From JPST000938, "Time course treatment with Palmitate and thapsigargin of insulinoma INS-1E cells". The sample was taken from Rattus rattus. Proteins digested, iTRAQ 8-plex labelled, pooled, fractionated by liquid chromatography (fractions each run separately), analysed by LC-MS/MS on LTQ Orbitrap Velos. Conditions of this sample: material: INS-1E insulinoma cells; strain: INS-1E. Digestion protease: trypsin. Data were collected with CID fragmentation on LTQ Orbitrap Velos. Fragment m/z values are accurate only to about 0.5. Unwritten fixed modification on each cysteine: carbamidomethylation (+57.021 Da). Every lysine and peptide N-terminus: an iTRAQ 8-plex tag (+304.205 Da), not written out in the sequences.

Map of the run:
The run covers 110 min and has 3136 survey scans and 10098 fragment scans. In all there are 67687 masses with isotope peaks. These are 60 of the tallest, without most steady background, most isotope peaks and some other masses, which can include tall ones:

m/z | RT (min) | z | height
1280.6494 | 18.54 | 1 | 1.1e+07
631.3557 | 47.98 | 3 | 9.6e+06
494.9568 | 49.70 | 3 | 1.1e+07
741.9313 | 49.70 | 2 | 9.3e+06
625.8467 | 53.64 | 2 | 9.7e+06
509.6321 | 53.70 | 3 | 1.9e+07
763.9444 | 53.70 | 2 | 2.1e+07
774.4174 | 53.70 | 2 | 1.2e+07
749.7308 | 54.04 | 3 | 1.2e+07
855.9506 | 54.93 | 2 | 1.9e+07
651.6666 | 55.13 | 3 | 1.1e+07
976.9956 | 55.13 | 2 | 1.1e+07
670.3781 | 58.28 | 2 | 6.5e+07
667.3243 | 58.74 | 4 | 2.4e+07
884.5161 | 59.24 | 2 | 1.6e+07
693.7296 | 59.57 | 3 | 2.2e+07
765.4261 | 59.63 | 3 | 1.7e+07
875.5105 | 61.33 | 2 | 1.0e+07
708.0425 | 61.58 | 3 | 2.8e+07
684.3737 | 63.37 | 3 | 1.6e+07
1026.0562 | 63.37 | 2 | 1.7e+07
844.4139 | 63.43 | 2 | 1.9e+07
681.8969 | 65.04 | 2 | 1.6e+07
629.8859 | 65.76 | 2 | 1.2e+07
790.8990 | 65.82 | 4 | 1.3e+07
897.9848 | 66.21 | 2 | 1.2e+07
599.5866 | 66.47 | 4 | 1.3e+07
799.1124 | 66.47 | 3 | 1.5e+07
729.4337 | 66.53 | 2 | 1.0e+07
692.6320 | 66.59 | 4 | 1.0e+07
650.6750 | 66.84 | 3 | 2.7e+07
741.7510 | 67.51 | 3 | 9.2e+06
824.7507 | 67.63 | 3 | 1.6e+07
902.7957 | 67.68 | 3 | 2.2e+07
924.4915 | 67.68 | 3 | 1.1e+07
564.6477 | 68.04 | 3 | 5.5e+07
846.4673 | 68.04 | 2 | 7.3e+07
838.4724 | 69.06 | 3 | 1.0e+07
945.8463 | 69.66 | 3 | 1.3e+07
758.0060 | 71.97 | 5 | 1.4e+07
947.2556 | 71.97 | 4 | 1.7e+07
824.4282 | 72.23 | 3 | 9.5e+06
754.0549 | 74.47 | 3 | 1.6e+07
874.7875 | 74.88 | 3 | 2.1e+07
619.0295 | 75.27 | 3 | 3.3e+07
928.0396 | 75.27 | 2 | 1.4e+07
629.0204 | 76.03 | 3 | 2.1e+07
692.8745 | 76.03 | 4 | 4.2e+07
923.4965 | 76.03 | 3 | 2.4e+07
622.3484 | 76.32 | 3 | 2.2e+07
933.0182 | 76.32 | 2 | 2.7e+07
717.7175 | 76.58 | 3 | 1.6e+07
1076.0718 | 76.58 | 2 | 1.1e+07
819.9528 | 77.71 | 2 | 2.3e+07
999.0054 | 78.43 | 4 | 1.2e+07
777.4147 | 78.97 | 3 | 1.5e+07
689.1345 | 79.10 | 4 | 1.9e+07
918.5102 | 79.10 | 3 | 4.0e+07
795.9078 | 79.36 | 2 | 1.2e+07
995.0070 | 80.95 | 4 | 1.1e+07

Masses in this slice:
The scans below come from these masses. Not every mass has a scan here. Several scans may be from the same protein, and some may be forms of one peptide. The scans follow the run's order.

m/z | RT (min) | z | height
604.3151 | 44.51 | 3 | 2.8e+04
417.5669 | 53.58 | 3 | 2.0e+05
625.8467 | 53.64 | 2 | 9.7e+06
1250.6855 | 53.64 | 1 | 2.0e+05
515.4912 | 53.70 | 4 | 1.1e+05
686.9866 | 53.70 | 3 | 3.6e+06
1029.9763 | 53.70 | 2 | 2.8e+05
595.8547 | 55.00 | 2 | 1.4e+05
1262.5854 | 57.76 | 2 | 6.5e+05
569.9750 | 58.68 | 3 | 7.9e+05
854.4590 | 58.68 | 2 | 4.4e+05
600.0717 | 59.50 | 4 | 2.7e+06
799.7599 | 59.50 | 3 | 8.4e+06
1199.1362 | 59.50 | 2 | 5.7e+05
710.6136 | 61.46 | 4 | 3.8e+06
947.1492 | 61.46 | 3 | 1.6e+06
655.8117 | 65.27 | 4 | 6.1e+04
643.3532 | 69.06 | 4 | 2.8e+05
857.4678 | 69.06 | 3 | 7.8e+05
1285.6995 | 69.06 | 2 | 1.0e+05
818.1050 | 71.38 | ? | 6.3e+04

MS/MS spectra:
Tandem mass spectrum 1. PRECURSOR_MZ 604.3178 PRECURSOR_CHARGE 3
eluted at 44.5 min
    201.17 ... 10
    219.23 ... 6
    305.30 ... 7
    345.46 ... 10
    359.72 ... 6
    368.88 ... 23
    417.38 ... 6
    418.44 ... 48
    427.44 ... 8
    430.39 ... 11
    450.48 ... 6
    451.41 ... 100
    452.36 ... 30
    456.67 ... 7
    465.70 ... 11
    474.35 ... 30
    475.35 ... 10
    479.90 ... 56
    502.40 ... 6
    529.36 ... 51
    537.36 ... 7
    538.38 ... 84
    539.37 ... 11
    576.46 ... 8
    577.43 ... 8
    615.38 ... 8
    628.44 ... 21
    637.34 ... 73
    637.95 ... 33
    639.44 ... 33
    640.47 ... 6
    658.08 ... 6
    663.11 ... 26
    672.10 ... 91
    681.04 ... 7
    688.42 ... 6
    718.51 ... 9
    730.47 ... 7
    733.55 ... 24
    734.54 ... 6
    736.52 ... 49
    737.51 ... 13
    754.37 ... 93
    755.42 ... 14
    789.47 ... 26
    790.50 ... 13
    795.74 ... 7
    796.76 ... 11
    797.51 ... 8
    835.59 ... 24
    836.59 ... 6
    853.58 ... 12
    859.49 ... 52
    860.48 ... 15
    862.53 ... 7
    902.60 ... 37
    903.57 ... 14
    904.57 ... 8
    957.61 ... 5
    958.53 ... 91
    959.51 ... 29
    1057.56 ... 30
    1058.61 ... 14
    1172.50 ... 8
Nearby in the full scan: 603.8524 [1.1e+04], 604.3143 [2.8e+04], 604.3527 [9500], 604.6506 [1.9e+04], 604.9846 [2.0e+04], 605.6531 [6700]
Likeliest peptide: M(+15.99)YDEVVDTSK [0.99]
Protein: Acetoacetyl-CoA synthetase (Aacs, Q9JMI1, Rattus norvegicus)
Peak annotations:
mz,ion
427.44,y5^2
430.39,b4^2
451.41,y1
479.90,b5^2
529.36,b6^2
538.38,y2
539.37,y2 isotope
615.38,b2
628.44,b8-H2O^2
637.34,b8^2
639.44,y3
640.47,y3 isotope
730.47,b3
736.52,y4-H2O
737.51,y4-H2O isotope
754.37,y4
755.42,y4 isotope
853.58,y5
859.49,b4
860.48,b4 isotope
958.53,b5
959.51,b5 isotope
1057.56,b6
1058.61,b6 isotope
1172.50,b7

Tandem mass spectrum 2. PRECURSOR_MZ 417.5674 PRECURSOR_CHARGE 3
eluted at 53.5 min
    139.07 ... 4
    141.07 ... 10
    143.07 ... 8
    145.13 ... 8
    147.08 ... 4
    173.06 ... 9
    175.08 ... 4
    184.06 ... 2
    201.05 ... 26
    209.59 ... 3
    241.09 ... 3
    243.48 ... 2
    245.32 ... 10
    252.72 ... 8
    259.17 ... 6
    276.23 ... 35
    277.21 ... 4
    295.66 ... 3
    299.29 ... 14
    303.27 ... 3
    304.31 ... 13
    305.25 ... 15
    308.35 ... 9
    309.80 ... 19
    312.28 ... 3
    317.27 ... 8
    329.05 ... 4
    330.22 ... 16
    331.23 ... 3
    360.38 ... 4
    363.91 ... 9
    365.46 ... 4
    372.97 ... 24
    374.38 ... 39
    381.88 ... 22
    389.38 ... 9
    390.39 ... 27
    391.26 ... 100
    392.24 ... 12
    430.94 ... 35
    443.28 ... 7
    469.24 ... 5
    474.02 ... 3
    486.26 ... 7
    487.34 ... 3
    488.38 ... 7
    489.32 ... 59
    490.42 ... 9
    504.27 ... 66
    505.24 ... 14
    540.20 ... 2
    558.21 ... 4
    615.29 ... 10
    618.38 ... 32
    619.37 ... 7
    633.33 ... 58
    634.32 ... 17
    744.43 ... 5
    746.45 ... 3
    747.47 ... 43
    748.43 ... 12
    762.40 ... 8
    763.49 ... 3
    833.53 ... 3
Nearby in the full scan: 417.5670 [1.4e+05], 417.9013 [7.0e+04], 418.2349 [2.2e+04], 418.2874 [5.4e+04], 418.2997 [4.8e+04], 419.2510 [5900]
Likeliest peptide: LAEELDTR [0.99]
Protein: E3 ubiquitin-protein ligase NEDD4 (Nedd4, Q62940, Rattus norvegicus)
Peak annotations:
mz,ion
175.08,y1
245.32,b2^2
252.72,y4^2
259.17,y2-NH3
276.23,y2
308.35,y5-H2O^2
309.80,b3^2
317.27,y5^2
374.38,b4^2
381.88,y6^2
390.39,a1
391.26,y3
392.24,y3 isotope
430.94,b5^2
486.26,y4-H2O
487.34,y4-H2O isotope
488.38,b6^2
489.32,b2
490.42,b2 isotope
504.27,y4
505.24,y4 isotope
615.29,y5-H2O
618.38,b3
619.37,b3 isotope
633.33,y5
634.32,y5 isotope
747.47,b4
748.43,b4 isotope
762.40,y6
763.49,y6 isotope
833.53,y7

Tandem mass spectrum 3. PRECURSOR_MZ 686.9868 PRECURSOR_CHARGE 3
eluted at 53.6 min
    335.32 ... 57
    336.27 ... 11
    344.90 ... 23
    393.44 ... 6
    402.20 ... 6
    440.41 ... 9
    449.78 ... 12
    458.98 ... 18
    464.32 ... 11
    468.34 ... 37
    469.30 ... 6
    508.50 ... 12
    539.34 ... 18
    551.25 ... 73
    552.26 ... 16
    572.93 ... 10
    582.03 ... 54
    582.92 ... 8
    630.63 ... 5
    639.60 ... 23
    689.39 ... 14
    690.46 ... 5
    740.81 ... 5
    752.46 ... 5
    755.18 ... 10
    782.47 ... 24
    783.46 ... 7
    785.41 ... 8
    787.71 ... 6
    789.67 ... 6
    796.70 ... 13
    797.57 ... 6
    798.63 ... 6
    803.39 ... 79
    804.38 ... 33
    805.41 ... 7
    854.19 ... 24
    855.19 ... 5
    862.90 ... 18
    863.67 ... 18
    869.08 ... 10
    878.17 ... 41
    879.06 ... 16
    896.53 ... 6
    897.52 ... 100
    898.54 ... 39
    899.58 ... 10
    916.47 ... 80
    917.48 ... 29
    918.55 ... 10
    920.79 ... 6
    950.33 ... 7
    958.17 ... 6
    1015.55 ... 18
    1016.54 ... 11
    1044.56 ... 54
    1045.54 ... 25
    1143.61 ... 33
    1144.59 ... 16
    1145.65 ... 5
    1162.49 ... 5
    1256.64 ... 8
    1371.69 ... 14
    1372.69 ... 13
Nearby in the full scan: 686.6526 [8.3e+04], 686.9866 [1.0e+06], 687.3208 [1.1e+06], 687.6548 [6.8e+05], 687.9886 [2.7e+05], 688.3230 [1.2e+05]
Likeliest peptide: YAQDDFVLDHSECR [0.99]
Protein: Serine/threonine-protein kinase DCLK2 (Dclk2, Q5MPA9, Rattus norvegicus)
Peak annotations:
mz,ion
335.32,y2
344.90,y5^2
402.20,y6^2
440.41,a1
458.98,y7^2
464.32,y3
468.34,b1
469.30,b1 isotope
508.50,y8^2
539.34,b2
551.25,y4
552.26,y4 isotope
582.03,y9^2
639.60,y10^2
755.18,b10^2
782.47,b4
783.46,b4 isotope
785.41,y6-H2O
789.67,b11-H2O^2
796.70,y13^2
798.63,b11^2
803.39,y6
804.38,y6 isotope
854.19,b12-H2O^2
862.90,b12^2
897.52,b5
898.54,b5 isotope
916.47,y7
917.48,y7 isotope
1015.55,y8
1016.54,y8 isotope
1044.56,b6
1045.54,b6 isotope
1143.61,b7
1144.59,b7 isotope
1162.49,y9
1256.64,b8
1371.69,b9
1372.69,b9 isotope

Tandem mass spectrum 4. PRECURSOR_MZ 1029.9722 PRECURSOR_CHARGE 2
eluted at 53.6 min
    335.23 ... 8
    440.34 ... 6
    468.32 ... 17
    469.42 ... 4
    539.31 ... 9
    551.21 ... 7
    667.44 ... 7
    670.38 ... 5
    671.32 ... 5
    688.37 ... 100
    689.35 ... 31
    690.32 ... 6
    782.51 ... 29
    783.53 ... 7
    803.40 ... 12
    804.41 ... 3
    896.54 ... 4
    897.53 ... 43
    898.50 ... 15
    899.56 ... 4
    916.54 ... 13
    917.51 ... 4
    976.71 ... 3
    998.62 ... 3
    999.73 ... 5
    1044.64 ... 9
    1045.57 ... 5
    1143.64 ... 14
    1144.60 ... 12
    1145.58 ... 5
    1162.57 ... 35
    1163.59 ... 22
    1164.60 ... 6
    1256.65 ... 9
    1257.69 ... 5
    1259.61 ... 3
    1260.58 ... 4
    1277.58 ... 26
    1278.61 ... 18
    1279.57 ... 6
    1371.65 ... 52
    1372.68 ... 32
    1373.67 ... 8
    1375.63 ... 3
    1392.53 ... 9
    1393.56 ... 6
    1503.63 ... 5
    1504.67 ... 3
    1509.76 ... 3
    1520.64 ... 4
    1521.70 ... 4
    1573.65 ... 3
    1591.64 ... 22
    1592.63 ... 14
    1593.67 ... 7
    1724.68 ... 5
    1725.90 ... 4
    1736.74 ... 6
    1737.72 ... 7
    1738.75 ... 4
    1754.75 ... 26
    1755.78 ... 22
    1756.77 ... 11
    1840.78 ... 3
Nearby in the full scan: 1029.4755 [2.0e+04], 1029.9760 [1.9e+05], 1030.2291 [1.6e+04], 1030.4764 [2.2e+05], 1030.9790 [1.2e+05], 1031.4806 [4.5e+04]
The same neutral mass as scan 3, in a different charge state and at about the same time. The peaks in common include that scan's b7, b8, b9, y2, y4, y6, y7 and y9.
Likeliest peptide: YAQDDFVLDHSECR [0.99]
Protein: Serine/threonine-protein kinase DCLK2 (Dclk2, Q5MPA9, Rattus norvegicus)
Peak annotations:
mz,ion
335.23,y2
440.34,a1
468.32,b1
469.42,b1 isotope
539.31,b2
551.21,y4
667.44,b3
670.38,y5-H2O
688.37,y5
689.35,y5 isotope
782.51,b4
783.53,b4 isotope
803.40,y6
804.41,y6 isotope
897.53,b5
898.50,b5 isotope
916.54,y7
917.51,y7 isotope
998.62,y8-NH3
1044.64,b6
1045.57,b6 isotope
1143.64,b7
1162.57,y9
1163.59,y9 isotope
1256.65,b8
1257.69,b8 isotope
1259.61,y10-H2O
1260.58,y10-NH3
1277.58,y10
1278.61,y10 isotope
1371.65,b9
1372.68,b9 isotope
1375.63,y11-NH3
1392.53,y11
1393.56,y11 isotope
1503.63,y12-NH3
1504.67,y12-NH3 isotope
1520.64,y12
1521.70,y12 isotope
1573.65,y13-H2O
1591.64,y13
1592.63,y13 isotope

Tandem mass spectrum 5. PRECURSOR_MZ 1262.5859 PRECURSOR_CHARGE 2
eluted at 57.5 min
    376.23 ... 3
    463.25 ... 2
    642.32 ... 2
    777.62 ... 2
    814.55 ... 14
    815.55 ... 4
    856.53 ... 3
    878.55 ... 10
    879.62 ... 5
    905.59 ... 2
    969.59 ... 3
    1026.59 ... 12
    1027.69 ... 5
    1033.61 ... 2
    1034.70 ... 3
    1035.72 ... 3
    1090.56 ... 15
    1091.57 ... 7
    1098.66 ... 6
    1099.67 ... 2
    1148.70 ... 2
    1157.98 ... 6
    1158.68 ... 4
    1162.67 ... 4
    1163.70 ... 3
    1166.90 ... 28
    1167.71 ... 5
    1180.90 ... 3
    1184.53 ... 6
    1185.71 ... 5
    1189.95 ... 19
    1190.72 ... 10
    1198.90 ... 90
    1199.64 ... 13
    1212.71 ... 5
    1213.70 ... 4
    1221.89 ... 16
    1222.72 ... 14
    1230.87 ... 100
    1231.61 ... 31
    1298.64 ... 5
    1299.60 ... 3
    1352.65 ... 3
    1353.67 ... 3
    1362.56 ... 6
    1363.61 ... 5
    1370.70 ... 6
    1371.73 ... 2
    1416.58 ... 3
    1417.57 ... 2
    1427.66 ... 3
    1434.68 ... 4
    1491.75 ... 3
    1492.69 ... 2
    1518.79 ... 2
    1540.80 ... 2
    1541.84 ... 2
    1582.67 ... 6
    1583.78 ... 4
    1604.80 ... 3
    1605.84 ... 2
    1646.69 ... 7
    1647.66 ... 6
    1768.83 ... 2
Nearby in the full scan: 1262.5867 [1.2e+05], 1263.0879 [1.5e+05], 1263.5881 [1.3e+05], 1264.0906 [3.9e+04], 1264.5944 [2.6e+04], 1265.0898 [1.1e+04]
Likeliest peptide: ASMM(+31.99)YLENGTPDTAAM(+15.99)ALER [0.25] or ASM(+31.99)MYLENGTPDTAAM(+15.99)ALER [0.15]
The peaks do not settle the modification site.
Protein: Gamma-soluble NSF attachment protein (Napg, A6IXL2, Rattus norvegicus), if the peptide is right
Peak annotations, assuming the first:
mz,ion
376.23,b1
463.25,b2
777.62,y7
878.55,y8
879.62,y8 isotope
1033.61,b6
1090.56,y10
1091.57,y10 isotope
1162.67,b7
1163.70,b7 isotope
1231.61,y12-NH3
1362.56,y13
1363.61,y13 isotope
1416.58,b10-H2O
1434.68,b10
1491.75,y14
1492.69,y14 isotope
1604.80,y15
1605.84,y15 isotope
1646.69,b12
1647.66,b12 isotope

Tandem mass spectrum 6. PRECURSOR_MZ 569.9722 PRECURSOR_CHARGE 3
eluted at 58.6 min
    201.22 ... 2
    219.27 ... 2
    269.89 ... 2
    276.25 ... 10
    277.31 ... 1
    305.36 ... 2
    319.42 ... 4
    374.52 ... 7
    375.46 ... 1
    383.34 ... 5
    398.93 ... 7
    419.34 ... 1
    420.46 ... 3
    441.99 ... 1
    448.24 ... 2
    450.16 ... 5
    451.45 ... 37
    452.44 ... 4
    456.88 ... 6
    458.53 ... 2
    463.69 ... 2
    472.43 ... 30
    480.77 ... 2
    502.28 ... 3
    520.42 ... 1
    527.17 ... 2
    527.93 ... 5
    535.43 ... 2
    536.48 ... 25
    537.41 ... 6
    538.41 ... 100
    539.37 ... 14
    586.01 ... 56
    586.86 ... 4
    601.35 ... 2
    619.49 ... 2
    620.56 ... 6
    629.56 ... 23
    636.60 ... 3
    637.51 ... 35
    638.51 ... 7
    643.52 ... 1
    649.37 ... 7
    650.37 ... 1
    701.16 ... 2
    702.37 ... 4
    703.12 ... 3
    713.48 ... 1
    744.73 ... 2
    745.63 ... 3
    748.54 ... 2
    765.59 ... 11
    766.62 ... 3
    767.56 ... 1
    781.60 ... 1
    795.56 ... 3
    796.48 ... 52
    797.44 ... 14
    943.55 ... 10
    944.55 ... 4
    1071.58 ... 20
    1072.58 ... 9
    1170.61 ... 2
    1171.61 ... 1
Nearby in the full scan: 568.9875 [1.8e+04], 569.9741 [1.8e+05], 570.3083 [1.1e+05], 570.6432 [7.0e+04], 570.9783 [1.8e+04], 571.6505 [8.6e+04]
Likeliest peptide: DDNFFQVSK [0.90]
Protein: Riboflavin kinase (Rfk, F7FDV5, Rattus norvegicus)
Peak annotations:
mz,ion
269.89,y2^2
319.42,y3^2
374.52,y4-H2O^2
383.34,y4^2
398.93,b4^2
420.46,b1
451.45,y1
452.44,y1 isotope
456.88,y5^2
472.43,b5^2
536.48,b6^2
538.41,y2
539.37,y2 isotope
586.01,b7^2
629.56,b8^2
637.51,y3
638.51,y3 isotope
649.37,b3
650.37,b3 isotope
765.59,y4
766.62,y4 isotope
796.48,b4
797.44,b4 isotope
943.55,b5
944.55,b5 isotope
1071.58,b6
1072.58,b6 isotope
1170.61,b7
1171.61,b7 isotope

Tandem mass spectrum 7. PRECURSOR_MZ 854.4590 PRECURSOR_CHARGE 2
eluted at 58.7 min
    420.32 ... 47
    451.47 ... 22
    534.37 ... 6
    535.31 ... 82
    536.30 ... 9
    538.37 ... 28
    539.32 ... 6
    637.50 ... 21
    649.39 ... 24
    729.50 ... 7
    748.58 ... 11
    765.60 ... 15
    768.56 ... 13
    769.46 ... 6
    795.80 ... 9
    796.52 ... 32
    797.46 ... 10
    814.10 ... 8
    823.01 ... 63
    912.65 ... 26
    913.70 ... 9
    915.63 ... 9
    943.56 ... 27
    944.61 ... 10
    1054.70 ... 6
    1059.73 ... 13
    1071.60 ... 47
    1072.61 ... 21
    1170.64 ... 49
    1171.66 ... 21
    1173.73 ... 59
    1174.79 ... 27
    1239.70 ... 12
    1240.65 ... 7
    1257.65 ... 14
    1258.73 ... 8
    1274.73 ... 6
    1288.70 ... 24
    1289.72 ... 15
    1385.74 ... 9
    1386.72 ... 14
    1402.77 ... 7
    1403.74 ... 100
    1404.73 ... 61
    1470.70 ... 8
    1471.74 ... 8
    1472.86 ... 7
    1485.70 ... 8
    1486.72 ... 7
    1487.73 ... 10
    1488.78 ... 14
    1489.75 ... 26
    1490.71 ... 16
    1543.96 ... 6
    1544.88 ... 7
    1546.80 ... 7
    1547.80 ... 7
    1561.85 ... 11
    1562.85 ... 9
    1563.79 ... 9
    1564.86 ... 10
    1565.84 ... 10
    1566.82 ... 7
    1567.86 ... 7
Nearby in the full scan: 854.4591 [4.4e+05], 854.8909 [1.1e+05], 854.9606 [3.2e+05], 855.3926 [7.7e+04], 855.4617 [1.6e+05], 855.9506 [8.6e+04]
The same neutral mass as scan 6, at another charge and at about the same time. Recurring here: that scan's b4, b5, b6, b7, y1, y2, y3 and y4.
Likeliest peptide: DDNFFQVSK [0.99]
Protein: Riboflavin kinase (Rfk, F7FDV5, Rattus norvegicus)
Peak annotations:
mz,ion
420.32,b1
451.47,y1
535.31,b2
536.30,b2 isotope
538.37,y2
539.32,y2 isotope
637.50,y3
649.39,b3
748.58,y4-NH3
765.60,y4
796.52,b4
797.46,b4 isotope
912.65,y5
913.70,y5 isotope
943.56,b5
944.61,b5 isotope
1054.70,b6-NH3
1059.73,y6
1071.60,b6
1072.61,b6 isotope
1170.64,b7
1171.66,b7 isotope
1173.73,y7
1174.79,y7 isotope
1239.70,b8-H2O
1257.65,b8
1258.73,b8 isotope
1288.70,y8
1289.72,y8 isotope

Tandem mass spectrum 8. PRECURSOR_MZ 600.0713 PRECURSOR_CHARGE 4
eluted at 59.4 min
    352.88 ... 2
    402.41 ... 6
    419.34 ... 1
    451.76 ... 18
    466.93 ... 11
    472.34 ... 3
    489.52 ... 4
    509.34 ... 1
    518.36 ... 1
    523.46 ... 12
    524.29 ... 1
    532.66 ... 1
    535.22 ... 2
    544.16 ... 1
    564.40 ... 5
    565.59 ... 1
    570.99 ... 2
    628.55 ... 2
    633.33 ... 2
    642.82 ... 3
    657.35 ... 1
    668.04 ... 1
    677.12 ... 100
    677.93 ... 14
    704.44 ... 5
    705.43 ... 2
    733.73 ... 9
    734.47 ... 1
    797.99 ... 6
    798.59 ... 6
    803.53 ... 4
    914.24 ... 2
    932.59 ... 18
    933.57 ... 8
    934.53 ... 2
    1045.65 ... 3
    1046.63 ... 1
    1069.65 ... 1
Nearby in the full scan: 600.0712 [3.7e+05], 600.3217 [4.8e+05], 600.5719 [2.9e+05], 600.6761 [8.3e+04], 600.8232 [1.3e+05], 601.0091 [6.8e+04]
Likeliest peptide: NVDAVEIPDGRPDSGVPSLR [0.99]
Protein: Immunity-related GTPase Q (Irgq, A0ABK0M2S5, Rattus norvegicus)
Peak annotations:
mz,ion
402.41,b5^2
419.34,b1
451.76,y13^3
466.93,b6^2
472.34,y4
489.52,y14^3
523.46,b7^2
570.99,y11^2
633.33,b3
677.12,y13^2
704.44,b4
705.43,b4 isotope
733.73,y14^2
797.99,y15^2
803.53,b5
914.24,b15^2
932.59,b6
933.57,b6 isotope
1045.65,b7
1046.63,b7 isotope

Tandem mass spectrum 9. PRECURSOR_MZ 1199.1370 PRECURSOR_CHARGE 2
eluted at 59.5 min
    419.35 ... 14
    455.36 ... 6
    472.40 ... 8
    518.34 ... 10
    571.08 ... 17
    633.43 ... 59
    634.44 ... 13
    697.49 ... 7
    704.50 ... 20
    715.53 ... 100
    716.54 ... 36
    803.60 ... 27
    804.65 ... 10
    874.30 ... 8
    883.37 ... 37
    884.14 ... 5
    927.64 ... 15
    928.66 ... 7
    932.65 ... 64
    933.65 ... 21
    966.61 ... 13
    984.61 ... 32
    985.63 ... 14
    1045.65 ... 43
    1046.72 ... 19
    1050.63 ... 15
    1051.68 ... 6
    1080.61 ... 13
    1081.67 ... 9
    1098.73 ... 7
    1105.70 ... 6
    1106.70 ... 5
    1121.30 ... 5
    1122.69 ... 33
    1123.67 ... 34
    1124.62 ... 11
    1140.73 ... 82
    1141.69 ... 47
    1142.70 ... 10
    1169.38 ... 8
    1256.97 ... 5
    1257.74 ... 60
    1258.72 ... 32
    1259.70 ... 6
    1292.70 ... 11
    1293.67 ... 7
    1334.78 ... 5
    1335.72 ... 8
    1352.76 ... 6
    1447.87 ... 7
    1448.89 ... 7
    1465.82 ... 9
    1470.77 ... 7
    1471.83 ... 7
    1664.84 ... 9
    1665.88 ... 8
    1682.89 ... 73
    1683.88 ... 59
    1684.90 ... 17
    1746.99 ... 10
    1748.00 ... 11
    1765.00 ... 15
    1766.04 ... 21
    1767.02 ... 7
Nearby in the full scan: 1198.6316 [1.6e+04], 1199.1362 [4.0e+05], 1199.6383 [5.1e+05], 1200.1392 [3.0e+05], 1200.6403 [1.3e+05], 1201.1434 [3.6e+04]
The same neutral mass as scan 8, at another charge and at about the same time. The peaks in common include that scan's b1, b3, b4, b5, b6, b7, y4 and y11^2.
Likeliest peptide: NVDAVEIPDGRPDSGVPSLR [0.99]
Protein: Immunity-related GTPase Q (Irgq, A0ABK0M2S5, Rattus norvegicus)
Peak annotations:
mz,ion
419.35,b1
455.36,y4-NH3
472.40,y4
518.34,b2
571.08,y11^2
633.43,b3
634.44,b3 isotope
697.49,y7-H2O
704.50,b4
715.53,y7
716.54,y7 isotope
803.60,b5
804.65,b5 isotope
883.37,y17^2
927.64,y9
928.66,y9 isotope
932.65,b6
933.65,b6 isotope
1045.65,b7
1046.72,b7 isotope
1123.67,y11-NH3
1140.73,y11
1141.69,y11 isotope
1142.70,b8
1257.74,b9
1258.72,b9 isotope
1334.78,y13-H2O
1335.72,y13-NH3
1352.76,y13
1447.87,y14-H2O
1465.82,y14
1470.77,b11
1471.83,b11 isotope
1682.89,b13
1683.88,b13 isotope
1746.99,y17-H2O
1765.00,y17

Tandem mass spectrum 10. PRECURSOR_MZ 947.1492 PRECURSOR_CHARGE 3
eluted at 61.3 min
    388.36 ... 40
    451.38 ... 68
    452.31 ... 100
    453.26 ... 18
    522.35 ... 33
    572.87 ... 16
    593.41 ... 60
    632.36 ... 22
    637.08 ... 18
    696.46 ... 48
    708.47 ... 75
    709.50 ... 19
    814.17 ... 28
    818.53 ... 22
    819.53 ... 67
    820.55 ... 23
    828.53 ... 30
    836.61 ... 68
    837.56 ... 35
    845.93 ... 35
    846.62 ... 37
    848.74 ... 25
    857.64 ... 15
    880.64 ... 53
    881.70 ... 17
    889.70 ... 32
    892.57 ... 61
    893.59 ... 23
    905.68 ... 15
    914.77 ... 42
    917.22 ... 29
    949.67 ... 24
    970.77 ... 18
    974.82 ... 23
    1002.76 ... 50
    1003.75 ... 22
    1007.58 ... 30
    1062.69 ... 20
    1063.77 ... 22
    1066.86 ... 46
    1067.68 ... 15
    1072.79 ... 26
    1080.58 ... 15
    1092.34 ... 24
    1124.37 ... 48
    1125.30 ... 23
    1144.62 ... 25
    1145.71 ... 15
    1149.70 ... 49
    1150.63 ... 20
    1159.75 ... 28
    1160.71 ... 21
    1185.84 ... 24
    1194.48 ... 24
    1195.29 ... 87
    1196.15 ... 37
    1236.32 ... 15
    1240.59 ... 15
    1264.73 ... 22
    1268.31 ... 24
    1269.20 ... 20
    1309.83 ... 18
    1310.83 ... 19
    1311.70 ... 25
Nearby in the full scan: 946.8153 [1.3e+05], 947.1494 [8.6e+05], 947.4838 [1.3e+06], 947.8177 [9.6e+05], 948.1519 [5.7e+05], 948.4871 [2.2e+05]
Likeliest peptide: M(+15.99)PFPVN(+0.98)HGASSEDSLLQDAAK [0.80] or MP(+15.99)FPVN(+0.98)HGASSEDSLLQDAAK [0.10]
The peaks do not settle the modification site.
Protein: Ubiquitin carboxyl-terminal hydrolase isozyme L1 (Uchl1, Q00981, Rattus norvegicus)
Peak annotations, assuming the first:
mz,ion
451.38,y1
452.31,b1
453.26,b1 isotope
522.35,y2
572.87,b7^2
593.41,y3
637.08,b9^2
696.46,b3
708.47,y4
709.50,y4 isotope
818.53,y5-H2O
836.61,y5
837.56,y5 isotope
845.93,b13^2
848.74,y14^2
880.64,b14-H2O^2
889.70,b14^2
892.57,b5
893.59,b5 isotope
917.22,y15^2
949.67,y6
974.82,y16^2
1002.76,b16^2
1007.58,b6
1062.69,y7
1063.77,y18-H2O^2
1066.86,b17^2
1072.79,y18^2
1124.37,b18^2
1144.62,b7
1145.71,b7 isotope
1149.70,y8
1150.63,y8 isotope
1159.75,b19^2
1195.29,b20^2
1264.73,y9

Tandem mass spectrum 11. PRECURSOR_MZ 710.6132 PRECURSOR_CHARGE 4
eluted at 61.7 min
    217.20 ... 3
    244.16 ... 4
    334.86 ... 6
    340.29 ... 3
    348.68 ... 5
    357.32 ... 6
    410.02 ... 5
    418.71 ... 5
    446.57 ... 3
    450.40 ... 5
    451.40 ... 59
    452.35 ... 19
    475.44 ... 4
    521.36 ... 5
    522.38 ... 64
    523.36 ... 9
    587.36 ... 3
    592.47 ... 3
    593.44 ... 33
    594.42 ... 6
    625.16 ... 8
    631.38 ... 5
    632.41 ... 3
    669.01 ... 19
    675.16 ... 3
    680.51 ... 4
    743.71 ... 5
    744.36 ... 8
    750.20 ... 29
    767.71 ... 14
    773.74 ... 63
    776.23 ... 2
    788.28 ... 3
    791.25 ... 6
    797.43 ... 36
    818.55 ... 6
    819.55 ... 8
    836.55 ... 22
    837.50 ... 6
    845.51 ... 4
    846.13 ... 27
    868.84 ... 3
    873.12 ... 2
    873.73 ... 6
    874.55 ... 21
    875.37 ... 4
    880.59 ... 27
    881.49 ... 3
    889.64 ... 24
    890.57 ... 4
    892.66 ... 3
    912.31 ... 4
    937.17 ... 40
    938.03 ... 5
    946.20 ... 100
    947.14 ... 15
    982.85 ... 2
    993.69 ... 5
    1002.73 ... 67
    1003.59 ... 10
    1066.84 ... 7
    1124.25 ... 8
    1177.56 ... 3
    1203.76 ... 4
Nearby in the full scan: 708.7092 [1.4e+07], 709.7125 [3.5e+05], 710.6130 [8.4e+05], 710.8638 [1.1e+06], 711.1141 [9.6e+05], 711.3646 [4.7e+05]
Likeliest peptide: M(+15.99)PFPVN(+0.98)HGASSEDSLLQDAAK [0.70]
Protein: Ubiquitin carboxyl-terminal hydrolase isozyme L1 (Uchl1, Q00981, Rattus norvegicus), if the peptide is right
Peak annotations:
mz,ion
451.40,y1
475.44,y6^2
521.36,a2
522.38,y2
523.36,y2 isotope
593.44,y3
594.42,y3 isotope
680.51,b10^2
818.55,y5-H2O
819.55,y5-NH3
836.55,y5
837.50,y5 isotope
846.13,b13^2
874.55,b5-H2O
875.37,b5-H2O isotope
880.59,b14-H2O^2
889.64,b14^2
892.66,b5
937.17,b15-H2O^2
946.20,b15^2
1002.73,b16^2
1124.25,b18^2

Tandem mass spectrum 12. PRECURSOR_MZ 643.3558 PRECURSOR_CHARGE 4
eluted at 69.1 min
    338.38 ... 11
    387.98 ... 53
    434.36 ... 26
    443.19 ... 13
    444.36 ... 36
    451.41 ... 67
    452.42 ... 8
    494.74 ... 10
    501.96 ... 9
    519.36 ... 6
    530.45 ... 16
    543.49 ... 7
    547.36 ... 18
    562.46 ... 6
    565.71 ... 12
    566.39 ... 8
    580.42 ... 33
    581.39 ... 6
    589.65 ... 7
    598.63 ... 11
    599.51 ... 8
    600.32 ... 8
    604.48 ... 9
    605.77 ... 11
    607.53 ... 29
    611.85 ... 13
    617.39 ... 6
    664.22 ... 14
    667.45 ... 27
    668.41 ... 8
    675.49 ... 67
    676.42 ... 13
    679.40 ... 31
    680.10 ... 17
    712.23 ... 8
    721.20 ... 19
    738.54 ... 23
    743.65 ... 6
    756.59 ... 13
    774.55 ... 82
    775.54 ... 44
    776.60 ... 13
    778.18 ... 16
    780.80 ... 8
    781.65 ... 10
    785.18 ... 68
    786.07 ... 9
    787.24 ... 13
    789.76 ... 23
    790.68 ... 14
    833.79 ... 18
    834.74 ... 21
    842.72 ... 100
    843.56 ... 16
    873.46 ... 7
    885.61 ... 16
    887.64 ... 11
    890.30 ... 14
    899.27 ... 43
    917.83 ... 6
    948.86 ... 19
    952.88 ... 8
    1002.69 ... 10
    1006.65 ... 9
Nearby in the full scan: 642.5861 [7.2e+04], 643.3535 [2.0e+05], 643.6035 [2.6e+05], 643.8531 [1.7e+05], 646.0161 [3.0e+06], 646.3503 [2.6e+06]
Likeliest peptide: ELQVLDGANIQSIM(+15.99)ASEK [0.99]
Protein: Exocyst complex component 1 (Exoc1, A0A8I5ZLJ5, Rattus norvegicus)
Peak annotations:
mz,ion
387.98,b4^2
434.36,b1
444.36,b5^2
451.41,y1
452.42,y1 isotope
519.36,a2
543.49,y7^2
547.36,b2
562.46,y2-H2O
580.42,y2
581.39,y2 isotope
607.53,y8^2
664.22,y9^2
667.45,y3
668.41,y3 isotope
675.49,b3
676.42,b3 isotope
679.40,b10^2
721.20,y10^2
738.54,y4
743.65,b11^2
756.59,y11^2 or b4-H2O
774.55,b4
775.54,b4 isotope
778.18,b12-H2O^2
785.18,y12^2
787.24,b12^2
834.74,b13-H2O^2
842.72,y13^2
885.61,y5
887.64,b5
899.27,y14^2
948.86,y15^2
952.88,b15^2
1002.69,b6

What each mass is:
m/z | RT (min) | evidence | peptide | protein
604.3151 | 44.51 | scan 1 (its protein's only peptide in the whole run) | M(+15.99)YDEVVDTSK | Aacs (rests on one peptide)
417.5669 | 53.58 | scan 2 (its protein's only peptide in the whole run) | LAEELDTR | Nedd4 (rests on one peptide)
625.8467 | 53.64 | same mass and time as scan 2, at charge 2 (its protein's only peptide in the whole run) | LAEELDTR | Nedd4 (rests on one peptide)
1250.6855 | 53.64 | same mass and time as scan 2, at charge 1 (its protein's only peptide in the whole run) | LAEELDTR | Nedd4 (rests on one peptide)
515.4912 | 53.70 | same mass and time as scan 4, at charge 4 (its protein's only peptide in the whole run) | YAQDDFVLDHSECR | Dclk2 (rests on one peptide)
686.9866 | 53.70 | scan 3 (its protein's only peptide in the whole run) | YAQDDFVLDHSECR | Dclk2 (rests on one peptide)
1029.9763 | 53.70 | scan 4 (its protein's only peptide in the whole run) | YAQDDFVLDHSECR | Dclk2 (rests on one peptide)
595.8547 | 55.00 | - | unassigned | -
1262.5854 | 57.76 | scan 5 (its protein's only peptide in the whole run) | ASMM(+31.99)YLENGTPDTAAM(+15.99)ALER (only a guess) | Napg, if the peptide is right (rests on one peptide)
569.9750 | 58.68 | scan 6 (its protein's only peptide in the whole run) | DDNFFQVSK | Rfk (rests on one peptide)
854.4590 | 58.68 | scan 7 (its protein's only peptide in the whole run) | DDNFFQVSK | Rfk (rests on one peptide)
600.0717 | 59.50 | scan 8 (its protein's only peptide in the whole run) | NVDAVEIPDGRPDSGVPSLR | Irgq (rests on one peptide)
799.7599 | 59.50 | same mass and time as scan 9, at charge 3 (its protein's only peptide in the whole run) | NVDAVEIPDGRPDSGVPSLR | Irgq (rests on one peptide)
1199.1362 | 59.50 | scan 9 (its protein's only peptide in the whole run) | NVDAVEIPDGRPDSGVPSLR | Irgq (rests on one peptide)
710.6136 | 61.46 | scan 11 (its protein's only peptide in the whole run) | M(+15.99)PFPVN(+0.98)HGASSEDSLLQDAAK (uncertain) | Uchl1, if the peptide is right (rests on one peptide)
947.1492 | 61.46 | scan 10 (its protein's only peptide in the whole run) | M(+15.99)PFPVN(+0.98)HGASSEDSLLQDAAK (site uncertain) | Uchl1 (rests on one peptide)
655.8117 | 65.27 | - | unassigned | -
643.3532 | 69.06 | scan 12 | ELQVLDGANIQSIM(+15.99)ASEK | Exoc1
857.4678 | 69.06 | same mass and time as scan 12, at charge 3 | ELQVLDGANIQSIM(+15.99)ASEK | Exoc1
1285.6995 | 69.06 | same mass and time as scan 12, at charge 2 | ELQVLDGANIQSIM(+15.99)ASEK | Exoc1
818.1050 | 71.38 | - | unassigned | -